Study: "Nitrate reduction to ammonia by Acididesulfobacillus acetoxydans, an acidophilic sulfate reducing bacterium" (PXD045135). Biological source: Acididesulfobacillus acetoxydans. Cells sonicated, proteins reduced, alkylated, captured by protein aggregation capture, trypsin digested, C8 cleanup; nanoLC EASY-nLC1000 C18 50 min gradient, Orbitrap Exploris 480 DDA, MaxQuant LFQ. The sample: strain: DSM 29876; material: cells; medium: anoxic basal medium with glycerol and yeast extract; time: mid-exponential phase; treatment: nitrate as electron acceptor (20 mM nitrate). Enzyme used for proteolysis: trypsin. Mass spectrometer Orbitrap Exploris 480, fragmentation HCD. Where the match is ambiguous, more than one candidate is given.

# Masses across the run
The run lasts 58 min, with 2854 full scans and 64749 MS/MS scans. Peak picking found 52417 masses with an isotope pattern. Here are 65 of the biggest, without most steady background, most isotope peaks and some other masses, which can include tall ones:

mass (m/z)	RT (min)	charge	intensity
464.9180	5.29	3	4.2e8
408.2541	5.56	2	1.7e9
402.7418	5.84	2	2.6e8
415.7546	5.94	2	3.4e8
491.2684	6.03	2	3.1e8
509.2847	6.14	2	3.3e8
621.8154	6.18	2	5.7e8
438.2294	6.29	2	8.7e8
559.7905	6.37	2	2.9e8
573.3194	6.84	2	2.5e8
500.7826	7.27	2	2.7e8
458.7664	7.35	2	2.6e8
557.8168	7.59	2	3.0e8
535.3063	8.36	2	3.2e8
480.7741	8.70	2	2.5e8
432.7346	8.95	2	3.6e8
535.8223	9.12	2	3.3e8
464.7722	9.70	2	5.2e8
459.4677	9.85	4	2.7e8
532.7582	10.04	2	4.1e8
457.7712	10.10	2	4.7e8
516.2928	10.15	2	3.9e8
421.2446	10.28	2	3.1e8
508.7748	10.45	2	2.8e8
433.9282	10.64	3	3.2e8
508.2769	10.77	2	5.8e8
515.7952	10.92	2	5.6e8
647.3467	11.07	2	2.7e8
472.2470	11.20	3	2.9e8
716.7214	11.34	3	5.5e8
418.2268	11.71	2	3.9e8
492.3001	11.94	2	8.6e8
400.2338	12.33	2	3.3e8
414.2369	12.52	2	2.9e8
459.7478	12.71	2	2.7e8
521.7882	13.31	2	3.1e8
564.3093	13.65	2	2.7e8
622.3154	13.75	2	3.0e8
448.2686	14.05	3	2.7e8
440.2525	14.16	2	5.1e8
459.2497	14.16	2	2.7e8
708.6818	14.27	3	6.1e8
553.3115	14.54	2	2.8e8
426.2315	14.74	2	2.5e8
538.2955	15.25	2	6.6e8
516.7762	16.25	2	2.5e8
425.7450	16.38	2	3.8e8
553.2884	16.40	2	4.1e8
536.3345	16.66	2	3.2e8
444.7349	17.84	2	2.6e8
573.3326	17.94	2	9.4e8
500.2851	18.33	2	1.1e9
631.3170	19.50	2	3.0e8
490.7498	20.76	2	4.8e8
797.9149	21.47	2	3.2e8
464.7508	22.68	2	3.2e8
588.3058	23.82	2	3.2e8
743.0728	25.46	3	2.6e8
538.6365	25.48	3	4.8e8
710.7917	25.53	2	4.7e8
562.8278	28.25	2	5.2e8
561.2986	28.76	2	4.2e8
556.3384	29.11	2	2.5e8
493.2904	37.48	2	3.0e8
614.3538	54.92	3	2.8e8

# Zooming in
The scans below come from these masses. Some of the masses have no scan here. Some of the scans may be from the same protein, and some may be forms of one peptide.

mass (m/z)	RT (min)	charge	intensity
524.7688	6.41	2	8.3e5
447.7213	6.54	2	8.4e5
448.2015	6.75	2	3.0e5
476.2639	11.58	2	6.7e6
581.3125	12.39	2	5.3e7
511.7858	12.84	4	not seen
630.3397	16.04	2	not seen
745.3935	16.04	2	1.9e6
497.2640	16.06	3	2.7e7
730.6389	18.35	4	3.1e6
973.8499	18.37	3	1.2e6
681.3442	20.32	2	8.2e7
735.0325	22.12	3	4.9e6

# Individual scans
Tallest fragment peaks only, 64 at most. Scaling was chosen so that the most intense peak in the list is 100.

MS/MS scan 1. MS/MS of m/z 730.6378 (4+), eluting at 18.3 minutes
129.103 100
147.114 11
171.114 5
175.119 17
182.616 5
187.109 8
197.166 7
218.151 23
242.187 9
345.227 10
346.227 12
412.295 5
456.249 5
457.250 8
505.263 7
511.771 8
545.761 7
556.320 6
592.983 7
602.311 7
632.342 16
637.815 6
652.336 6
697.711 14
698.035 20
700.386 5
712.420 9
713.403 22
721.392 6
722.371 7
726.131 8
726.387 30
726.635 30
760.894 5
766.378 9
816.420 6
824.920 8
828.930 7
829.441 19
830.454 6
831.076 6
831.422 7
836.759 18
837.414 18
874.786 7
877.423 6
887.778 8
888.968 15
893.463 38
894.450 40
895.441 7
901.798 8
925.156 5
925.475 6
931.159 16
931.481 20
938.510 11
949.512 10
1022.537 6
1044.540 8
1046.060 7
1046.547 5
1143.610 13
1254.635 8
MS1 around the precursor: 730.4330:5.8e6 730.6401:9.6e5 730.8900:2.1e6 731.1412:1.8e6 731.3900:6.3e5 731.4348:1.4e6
Best hit: KLGLSTNDSQVKQQEAGLKQNFGTEAK (secure, 99%)
Ion assignments: y1-H2O (129.103), y1 (147.114), LG internal (171.114), y2 (218.151), b2 (242.187), b4 (412.295), y5 (505.263), y9(2+) (511.771), y16(3+) (592.983), y12(2+) (632.342), y6 (652.336), y19(3+) (697.711), b13(2+) (700.386), precursor-H2O(4+) (726.131), precursor-NH3(4+) (726.387), precursor-NH3(4+) iso1 (726.635), y14(2+) (760.894), y7 (766.378), y15-NH3(2+) (816.420), y15(2+) (824.920), b15(2+) (828.930), b8 (829.441), y23(3+) (836.759), y8-NH3 (877.423), y16(2+) (888.968), y25(3+) (893.463), y8 (894.450), b26(3+) (925.156), y26(3+) (931.159), y17(2+) (938.510), b18(2+) (949.512), y9 (1022.537), b10 (1044.540), y19(2+) (1046.060), b11 (1143.610), y23(2+) (1254.635)

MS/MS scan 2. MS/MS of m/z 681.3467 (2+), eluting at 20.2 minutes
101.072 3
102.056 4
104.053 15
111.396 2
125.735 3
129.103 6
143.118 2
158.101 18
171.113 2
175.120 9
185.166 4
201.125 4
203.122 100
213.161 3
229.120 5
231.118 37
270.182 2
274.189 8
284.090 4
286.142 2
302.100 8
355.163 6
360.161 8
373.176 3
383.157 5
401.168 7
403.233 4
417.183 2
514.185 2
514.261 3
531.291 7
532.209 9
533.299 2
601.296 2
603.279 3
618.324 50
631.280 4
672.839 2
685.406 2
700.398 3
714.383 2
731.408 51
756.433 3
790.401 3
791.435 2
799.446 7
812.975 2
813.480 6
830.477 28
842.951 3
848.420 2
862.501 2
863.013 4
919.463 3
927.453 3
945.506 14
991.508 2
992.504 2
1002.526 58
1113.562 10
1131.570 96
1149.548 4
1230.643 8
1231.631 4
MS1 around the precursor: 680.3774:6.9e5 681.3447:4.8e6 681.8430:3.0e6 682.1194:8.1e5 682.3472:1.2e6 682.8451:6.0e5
Best hit: MVEGDVISQEVR (secure, 99%)
Ion assignments: Imm-Q (101.072), Imm-E (102.056), Imm-M (104.053), y1 (175.120), VI-CO internal (185.166), IS internal (201.125), a2 (203.122), VI internal (213.161), VE internal (229.120), b2 (231.118), y2 (274.189), EGD-H2O internal (284.090), VEG internal (286.142), EGD internal (302.100), b3 (360.161), VEGD internal (401.168), y3 (403.233), b4 (417.183), y4-NH3 (514.261), y4 (531.291), b5 (532.209), y5-NH3 (601.296), y5 (618.324), b6 (631.280), y6-NH3 (714.383), y6 (731.408), y7 (830.477), y8 (945.506), y9 (1002.526), y10-H2O (1113.562), y10 (1131.570), y11 (1230.643)

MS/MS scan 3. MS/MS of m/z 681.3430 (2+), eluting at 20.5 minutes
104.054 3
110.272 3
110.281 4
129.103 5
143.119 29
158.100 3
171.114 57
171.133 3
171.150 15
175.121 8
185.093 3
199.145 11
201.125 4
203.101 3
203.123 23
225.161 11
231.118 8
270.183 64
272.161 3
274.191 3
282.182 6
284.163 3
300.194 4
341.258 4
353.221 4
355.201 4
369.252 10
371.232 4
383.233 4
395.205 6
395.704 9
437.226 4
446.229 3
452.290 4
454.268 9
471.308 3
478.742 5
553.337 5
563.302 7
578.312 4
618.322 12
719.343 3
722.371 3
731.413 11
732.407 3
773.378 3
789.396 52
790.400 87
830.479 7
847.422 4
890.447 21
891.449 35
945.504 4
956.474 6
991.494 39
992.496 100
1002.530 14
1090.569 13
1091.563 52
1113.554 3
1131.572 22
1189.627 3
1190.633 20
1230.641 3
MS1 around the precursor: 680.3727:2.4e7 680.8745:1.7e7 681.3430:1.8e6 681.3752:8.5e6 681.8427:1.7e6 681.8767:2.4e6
The same precursor as scan 2 and at about the same time. Shared peaks include scan 2's y2, y5, y6, y7, y8, y9, y10 and y11.
Best hit: MVEGDVISQEVR (probable, 90%)
Ion assignments: Imm-M (104.054), y1 (175.121), a2 (203.123), b2 (231.118), y2 (274.191), y5 (618.322), y6 (731.413), y7 (830.479), y8 (945.504), y9 (1002.530), y10-H2O (1113.554), y10 (1131.572), y11 (1230.641)
Further peaks fit a co-eluting peptide: AVVVTTPEMSAVR [z=2] - b2 (171.114), b3 (270.183), b4 (369.252), y5 (563.302), y7 (789.396), y8 (890.447), y9 (991.494), y10 (1090.569), y11 (1189.627)

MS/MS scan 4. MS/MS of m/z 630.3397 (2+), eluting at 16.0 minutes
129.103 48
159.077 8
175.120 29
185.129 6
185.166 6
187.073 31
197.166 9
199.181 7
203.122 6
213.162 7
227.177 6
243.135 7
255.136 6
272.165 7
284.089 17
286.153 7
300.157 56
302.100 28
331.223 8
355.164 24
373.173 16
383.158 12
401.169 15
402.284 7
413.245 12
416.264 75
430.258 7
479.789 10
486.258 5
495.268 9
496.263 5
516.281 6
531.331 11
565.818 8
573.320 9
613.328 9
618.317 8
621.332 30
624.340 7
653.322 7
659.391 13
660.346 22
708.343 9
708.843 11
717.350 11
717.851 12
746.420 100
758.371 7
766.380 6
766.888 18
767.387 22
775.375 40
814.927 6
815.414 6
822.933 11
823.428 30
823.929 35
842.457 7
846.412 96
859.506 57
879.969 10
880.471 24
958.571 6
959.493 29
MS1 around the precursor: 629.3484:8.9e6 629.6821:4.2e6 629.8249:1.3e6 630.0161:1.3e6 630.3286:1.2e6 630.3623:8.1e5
Best hit: EGDVISQEVRK (secure, 99%)
Ion assignments: y1-H2O (129.103), a2 (159.077), b2 (187.073), b3-H2O (284.089), b3 (302.100), a4 (373.173), b4-H2O (383.158), b4 (401.169), y3 (402.284), y7(2+) (430.258), y8(2+) (479.789), y4 (531.331), y10(2+) (565.818), precursor-H2O(2+) (621.332), y5 (659.391), y6 (746.420), y7 (859.506), y8 (958.571)

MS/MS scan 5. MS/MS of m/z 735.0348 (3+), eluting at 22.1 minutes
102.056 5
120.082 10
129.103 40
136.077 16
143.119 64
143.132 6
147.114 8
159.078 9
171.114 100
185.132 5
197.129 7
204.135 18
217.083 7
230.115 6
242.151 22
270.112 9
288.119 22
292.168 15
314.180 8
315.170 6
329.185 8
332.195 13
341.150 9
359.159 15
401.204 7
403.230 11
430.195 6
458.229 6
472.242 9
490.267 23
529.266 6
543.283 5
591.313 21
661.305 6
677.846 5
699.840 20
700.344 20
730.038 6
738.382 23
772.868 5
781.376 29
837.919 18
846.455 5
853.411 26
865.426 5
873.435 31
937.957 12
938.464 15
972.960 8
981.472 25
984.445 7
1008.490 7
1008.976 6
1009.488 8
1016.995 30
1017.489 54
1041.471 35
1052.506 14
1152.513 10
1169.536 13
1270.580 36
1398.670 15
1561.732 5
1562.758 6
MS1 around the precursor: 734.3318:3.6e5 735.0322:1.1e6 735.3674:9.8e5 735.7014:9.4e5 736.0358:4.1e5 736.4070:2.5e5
Best hit: VAASEALYKTQGMDFTSAQGK (secure, 99%)
Ion assignments: Imm-E (102.056), Imm-F (120.082), y1-H2O (129.103), Imm-Y (136.077), a2 (143.119), y1 (147.114), AS internal (159.078), b2 (171.114), y2 (204.135), SE internal (217.083), TQ internal (230.115), b3 (242.151), ASE-H2O internal (270.112), ASE internal (288.119), YK internal (292.168), y3-NH3 (315.170), b4 (329.185), y3 (332.195), AASE internal (359.159), SEAL internal (401.204), y4 (403.230), b5 (458.229), y5 (490.267), b6 (529.266), y6 (591.313), y13(2+) (699.840), y13(2+) iso1 (700.344), y7 (738.382), y14-NH3(2+) (772.868), y14(2+) (781.376), y15(2+) (837.919), y8 (853.411), y16(2+) (873.435), y17(2+) (937.957), y17(2+) iso1 (938.464), y18-NH3(2+) (972.960), y18(2+) (981.472), y9 (984.445), y19-NH3(2+) (1008.490), y19(2+) (1016.995), y19(2+) iso1 (1017.489), y10 (1041.471), y20(2+) (1052.506), y11-NH3 (1152.513), y11 (1169.536), y12 (1270.580), y13 (1398.670), y14 (1561.732)

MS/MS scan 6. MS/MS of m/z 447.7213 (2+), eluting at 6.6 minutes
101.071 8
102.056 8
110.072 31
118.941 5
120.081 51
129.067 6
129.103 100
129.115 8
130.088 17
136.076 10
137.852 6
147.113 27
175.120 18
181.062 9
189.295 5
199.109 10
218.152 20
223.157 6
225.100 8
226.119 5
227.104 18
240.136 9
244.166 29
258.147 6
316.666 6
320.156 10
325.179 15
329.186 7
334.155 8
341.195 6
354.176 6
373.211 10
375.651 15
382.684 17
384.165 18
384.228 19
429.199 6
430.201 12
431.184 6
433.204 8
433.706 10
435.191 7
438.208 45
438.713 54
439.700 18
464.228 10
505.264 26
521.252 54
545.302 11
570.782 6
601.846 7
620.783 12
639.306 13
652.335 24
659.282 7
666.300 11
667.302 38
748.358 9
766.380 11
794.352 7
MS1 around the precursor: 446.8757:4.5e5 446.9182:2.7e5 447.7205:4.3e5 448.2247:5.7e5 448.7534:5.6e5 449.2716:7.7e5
Against scan 1, this peptide measures about 2025.09 Da lighter. Shared peaks include scan 1's y1, y2, y5, y6 and y7.
Best hit: QNFGTEAK (secure, 99%)
Ion assignments: a1 (101.071), Imm-E (102.056), Imm-F (120.081), y1-H2O (129.103), y1-NH3 (130.088), y1 (147.113), y2 (218.152), b2-H2O (225.100), y3-H2O (329.186), b4-H2O (429.199), FGTE internal (435.191), precursor-H2O(2+) (438.713), y5 (505.264), y6 (652.335), b6-H2O (659.282), y7-H2O (748.358), y7 (766.380)

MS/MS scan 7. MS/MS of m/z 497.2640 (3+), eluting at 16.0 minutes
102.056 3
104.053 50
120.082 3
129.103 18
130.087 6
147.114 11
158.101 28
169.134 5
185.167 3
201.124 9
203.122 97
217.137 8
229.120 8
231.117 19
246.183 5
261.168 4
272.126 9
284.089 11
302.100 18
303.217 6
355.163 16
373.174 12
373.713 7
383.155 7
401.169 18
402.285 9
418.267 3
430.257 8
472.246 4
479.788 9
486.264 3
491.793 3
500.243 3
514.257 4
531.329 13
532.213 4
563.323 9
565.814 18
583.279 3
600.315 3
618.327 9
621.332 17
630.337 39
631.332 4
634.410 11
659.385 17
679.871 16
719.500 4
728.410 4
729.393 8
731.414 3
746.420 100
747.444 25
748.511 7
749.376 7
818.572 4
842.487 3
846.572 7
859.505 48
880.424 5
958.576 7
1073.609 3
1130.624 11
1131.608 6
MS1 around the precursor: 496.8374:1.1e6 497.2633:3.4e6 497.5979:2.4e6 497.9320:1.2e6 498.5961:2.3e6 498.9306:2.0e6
Against scan 2, the neutral mass is about 128.09 Da heavier. The peaks in common include that scan's b2 and b5. Moved by the same mass: scan 2's y1 to 303.217 (y2 here), y2 to 402.285 (y3 here), y3 to 531.329 (y4 here), y4 to 659.385 (y5 here), y5 to 746.420 (y6 here).
Best hit: MVEGDVISQEVRK (secure, 99%)
Ion assignments: Imm-E (102.056), Imm-M (104.053), y1-H2O (129.103), y1-NH3 (130.087), y1 (147.114), IS internal (201.124), a2 (203.122), VE internal (229.120), b2 (231.117), GDV internal (272.126), EGD-H2O internal (284.089), EGD internal (302.100), y2 (303.217), y6(2+) (373.713), VEGD internal (401.169), y3 (402.285), y7(2+) (430.257), y8(2+) (479.788), y4 (531.329), b5 (532.213), y10(2+) (565.814), y11-H2O(2+) (621.332), y11(2+) (630.337), y5 (659.385), y12(2+) (679.871), y6-H2O (728.410), y6-NH3 (729.393), y6 (746.420), y7-NH3 (842.487), y7 (859.505), y8 (958.576), y9 (1073.609), y10 (1130.624)

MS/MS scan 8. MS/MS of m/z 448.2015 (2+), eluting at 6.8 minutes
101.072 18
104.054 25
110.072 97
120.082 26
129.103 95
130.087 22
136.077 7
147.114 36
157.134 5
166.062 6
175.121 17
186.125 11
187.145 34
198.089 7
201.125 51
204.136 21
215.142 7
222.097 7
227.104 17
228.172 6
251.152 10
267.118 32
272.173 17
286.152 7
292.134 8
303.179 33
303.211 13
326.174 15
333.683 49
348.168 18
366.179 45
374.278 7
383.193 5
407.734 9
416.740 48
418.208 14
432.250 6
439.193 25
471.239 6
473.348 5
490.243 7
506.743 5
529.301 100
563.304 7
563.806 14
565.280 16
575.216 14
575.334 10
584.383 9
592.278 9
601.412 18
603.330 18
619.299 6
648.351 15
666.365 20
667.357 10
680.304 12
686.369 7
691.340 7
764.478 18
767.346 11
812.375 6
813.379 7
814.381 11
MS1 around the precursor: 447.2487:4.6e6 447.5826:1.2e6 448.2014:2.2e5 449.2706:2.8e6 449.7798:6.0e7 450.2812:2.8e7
Best hit: QSDFDQR (probable, 95%)
Ion assignments: a1 (101.072), Imm-F (120.082), y1 (175.121), b2-H2O (198.089), y2-NH3 (286.152), y2 (303.179), y3 (418.208), precursor-H2O(2+) (439.193), y4 (565.280), b5-H2O (575.216), y5 (680.304), y6 (767.346)

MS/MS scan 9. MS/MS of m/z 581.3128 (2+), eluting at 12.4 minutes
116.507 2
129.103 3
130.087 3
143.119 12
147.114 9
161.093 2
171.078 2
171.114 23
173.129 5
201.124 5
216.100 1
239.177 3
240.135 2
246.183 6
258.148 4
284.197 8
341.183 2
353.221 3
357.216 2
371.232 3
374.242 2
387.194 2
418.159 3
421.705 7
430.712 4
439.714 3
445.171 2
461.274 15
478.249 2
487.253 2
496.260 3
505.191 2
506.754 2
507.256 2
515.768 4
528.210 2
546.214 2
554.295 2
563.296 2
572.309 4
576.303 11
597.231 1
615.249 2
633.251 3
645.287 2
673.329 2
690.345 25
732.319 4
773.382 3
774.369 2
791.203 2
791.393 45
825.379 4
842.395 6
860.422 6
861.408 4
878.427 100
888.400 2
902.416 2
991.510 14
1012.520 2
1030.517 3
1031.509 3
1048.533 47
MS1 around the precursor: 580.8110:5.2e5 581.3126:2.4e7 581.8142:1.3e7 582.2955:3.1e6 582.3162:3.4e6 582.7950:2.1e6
Best hit: LGLSTNDSQVK (secure, 99%)
Ion assignments: y1-H2O (129.103), y1-NH3 (130.087), a2 (143.119), y1 (147.114), b2 (171.114), LS-CO internal (173.129), LS internal (201.124), TN internal (216.100), GLS-H2O internal (240.135), y2 (246.183), GLS internal (258.148), b3 (284.197), b4-H2O (353.221), y3-NH3 (357.216), b4 (371.232), y3 (374.242), y7-H2O(2+) (387.194), STND internal (418.159), y8-H2O(2+) (430.712), y8(2+) (439.714), NDSQ internal (445.171), y4 (461.274), y9-H2O(2+) (487.253), y9(2+) (496.260), y10-H2O(2+) (515.768), precursor-H2O(2+) (572.309), y5 (576.303), y6 (690.345), y7-H2O (773.382), y7-NH3 (774.369), y7 (791.393), y8-H2O (860.422), y8-NH3 (861.408), y8 (878.427), y9 (991.510), y10-H2O (1030.517), y10-NH3 (1031.509), y10 (1048.533)

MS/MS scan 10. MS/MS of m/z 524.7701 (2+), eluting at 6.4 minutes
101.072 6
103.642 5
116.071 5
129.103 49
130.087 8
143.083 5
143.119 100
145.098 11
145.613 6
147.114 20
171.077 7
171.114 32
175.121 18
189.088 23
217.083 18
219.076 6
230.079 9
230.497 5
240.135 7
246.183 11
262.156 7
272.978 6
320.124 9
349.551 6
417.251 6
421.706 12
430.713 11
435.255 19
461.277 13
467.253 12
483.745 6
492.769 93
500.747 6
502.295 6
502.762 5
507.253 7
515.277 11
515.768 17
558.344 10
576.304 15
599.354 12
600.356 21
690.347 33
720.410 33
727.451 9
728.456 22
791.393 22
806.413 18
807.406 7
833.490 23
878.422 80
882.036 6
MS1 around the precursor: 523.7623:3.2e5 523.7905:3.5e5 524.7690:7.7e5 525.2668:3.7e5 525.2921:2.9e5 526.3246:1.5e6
Relative to scan 9, this peptide measures about 113.09 Da lighter. Recurring here: that scan's y1, y2, y4, y5, y6, y7 and y8. Moved by the same mass: scan 9's b3 to 171.114 (b2 here).
Best hit: GLSTNDSQVK (secure, 99%)
Ion assignments: Imm-Q (101.072), y1-H2O (129.103), y1-NH3 (130.087), a2 (143.119), y1 (147.114), ST-H2O internal (171.077), b2 (171.114), ST internal (189.088), ND internal (230.079), b3-H2O (240.135), y2 (246.183), y8-H2O(2+) (430.713), y4 (461.277), precursor-H2O(2+) (515.768), y5 (576.304), y6 (690.347), y7 (791.393), y8 (878.422)

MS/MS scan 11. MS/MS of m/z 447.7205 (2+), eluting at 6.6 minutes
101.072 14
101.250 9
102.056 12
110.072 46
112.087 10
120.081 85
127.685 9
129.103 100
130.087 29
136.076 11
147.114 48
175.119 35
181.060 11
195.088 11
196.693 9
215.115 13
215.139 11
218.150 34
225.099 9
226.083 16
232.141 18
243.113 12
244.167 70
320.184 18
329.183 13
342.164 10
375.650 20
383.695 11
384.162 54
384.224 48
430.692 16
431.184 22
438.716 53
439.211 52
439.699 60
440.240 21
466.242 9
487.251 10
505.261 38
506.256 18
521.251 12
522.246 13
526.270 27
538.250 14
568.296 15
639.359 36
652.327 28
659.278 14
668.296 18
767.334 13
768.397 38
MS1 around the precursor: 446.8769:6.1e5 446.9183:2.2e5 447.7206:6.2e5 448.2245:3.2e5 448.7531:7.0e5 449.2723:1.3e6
Same precursor as scan 6 and at about the same time. The peaks in common include that scan's y1, y2, y5 and y6.
Best hit: QNFGTEAK (secure, 99%)
Ion assignments: a1 (101.072), Imm-E (102.056), Imm-F (120.081), y1-H2O (129.103), y1-NH3 (130.087), y1 (147.114), a2 (215.115), y2 (218.150), b2-H2O (225.099), b2-NH3 (226.083), b2 (243.113), y3-H2O (329.183), y7(2+) (383.695), precursor-H2O(2+) (438.716), precursor-NH3(2+) (439.211), y5-H2O (487.251), y5 (505.261), y6 (652.327), b6-H2O (659.278)

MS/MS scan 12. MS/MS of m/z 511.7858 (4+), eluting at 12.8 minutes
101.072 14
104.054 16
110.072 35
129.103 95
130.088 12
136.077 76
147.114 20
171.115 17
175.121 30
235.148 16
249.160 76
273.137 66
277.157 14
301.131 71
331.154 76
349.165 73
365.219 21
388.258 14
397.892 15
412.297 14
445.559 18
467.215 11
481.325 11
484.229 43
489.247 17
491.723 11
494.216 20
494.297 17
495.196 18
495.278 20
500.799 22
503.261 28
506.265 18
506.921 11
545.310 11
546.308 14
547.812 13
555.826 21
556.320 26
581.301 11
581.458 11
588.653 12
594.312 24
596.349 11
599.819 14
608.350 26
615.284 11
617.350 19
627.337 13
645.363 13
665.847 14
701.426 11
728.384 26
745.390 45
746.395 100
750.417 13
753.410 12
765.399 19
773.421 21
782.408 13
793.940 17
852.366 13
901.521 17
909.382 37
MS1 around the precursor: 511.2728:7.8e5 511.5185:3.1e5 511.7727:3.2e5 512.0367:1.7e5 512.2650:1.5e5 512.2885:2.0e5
Against scan 1, this peptide measures about 875.41 Da lighter. Recurring here: that scan's b4 and y1. Moved by the same mass, divided by the ion's charge: that scan's y17(2+) to 500.799 (y9(2+) here), y19(2+) to 608.350 (y11(2+) here).
Best hit: KLGLSTNDSQVKQQEAGLK (probable, 90%)
Ion assignments: Imm-Q (101.072), y1-H2O (129.103), y1-NH3 (130.088), y1 (147.114), y4 (388.258), b4 (412.297), b5-H2O (481.325), y9(2+) (500.799), y10-H2O(2+) (555.826), y10-NH3(2+) (556.320), y11(2+) (608.350), y6 (645.363), y12(2+) (665.847), y7 (773.421), y8 (901.521)

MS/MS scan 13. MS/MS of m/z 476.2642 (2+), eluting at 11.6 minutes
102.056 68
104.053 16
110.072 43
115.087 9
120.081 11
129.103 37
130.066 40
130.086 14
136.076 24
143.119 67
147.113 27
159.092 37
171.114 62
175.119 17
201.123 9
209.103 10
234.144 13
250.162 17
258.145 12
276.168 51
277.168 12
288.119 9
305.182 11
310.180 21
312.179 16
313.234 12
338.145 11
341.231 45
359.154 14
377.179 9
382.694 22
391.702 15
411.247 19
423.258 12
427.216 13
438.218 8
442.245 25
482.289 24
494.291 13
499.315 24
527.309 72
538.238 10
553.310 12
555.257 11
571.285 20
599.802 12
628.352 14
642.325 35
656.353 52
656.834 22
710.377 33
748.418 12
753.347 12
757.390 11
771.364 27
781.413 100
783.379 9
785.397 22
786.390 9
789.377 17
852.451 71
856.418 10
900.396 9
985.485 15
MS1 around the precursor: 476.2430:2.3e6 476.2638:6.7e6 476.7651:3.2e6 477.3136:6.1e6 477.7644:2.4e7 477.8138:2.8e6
Against scan 5, the neutral mass is about 1251.57 Da lighter. The peaks in common include scan 5's b2 and y1. Moved by the same mass, divided by the ion's charge: scan 5's y17(2+) to 312.179 (y5(2+) here).
Best hit: VAASEALYK (secure, 99%)
Ion assignments: Imm-E (102.056), y1-H2O (129.103), y1-NH3 (130.086), Imm-Y (136.076), a2 (143.119), y1 (147.113), b2 (171.114), ASE internal (288.119), y2 (310.180), y5(2+) (312.179), y7-NH3(2+) (382.694), y3 (423.258), y6 (710.377), y7 (781.413), y8 (852.451)
Further peaks fit a co-eluting peptide: RIAWEEAEHASK [z=3] - y2 (234.144), y3 (305.182), b3 (341.231), y4 (442.245), b4 (527.309), y5 (571.285), y6 (642.325), b5 (656.353), y7 (771.364), b6 (785.397), b8 (985.485)

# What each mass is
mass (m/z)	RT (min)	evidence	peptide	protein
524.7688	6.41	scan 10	GLSTNDSQVK	peptidylprolyl isomerase (A0A8S0XV02)
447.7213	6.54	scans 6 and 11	QNFGTEAK	peptidylprolyl isomerase (A0A8S0XV02)
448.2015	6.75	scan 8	QSDFDQR	peptidylprolyl isomerase (A0A8S0XV02)
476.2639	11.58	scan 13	VAASEALYK	peptidylprolyl isomerase (A0A8S0XV02)
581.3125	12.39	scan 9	LGLSTNDSQVK	peptidylprolyl isomerase (A0A8S0XV02)
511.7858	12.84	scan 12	KLGLSTNDSQVKQQEAGLK	peptidylprolyl isomerase (A0A8S0XV02)
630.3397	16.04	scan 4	EGDVISQEVRK	peptidylprolyl isomerase (A0A8S0XV02)
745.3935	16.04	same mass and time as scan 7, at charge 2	MVEGDVISQEVRK	peptidylprolyl isomerase (A0A8S0XV02)
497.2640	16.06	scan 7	MVEGDVISQEVRK	peptidylprolyl isomerase (A0A8S0XV02)
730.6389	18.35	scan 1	KLGLSTNDSQVKQQEAGLKQNFGTEAK	peptidylprolyl isomerase (A0A8S0XV02)
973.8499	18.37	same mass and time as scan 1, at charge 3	KLGLSTNDSQVKQQEAGLKQNFGTEAK	peptidylprolyl isomerase (A0A8S0XV02)
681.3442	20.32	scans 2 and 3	MVEGDVISQEVR	peptidylprolyl isomerase (A0A8S0XV02)
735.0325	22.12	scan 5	VAASEALYKTQGMDFTSAQGK	peptidylprolyl isomerase (A0A8S0XV02)

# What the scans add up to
- Scans 1, 2, 3, 4, 5, 6, 7, 8, 9, 10, 11, 12 and 13: 11 peptides of peptidylprolyl isomerase (DEACI_0531, A0A8S0XV02). These scans cover residues 40-67 and 81-119 of its 323 residues.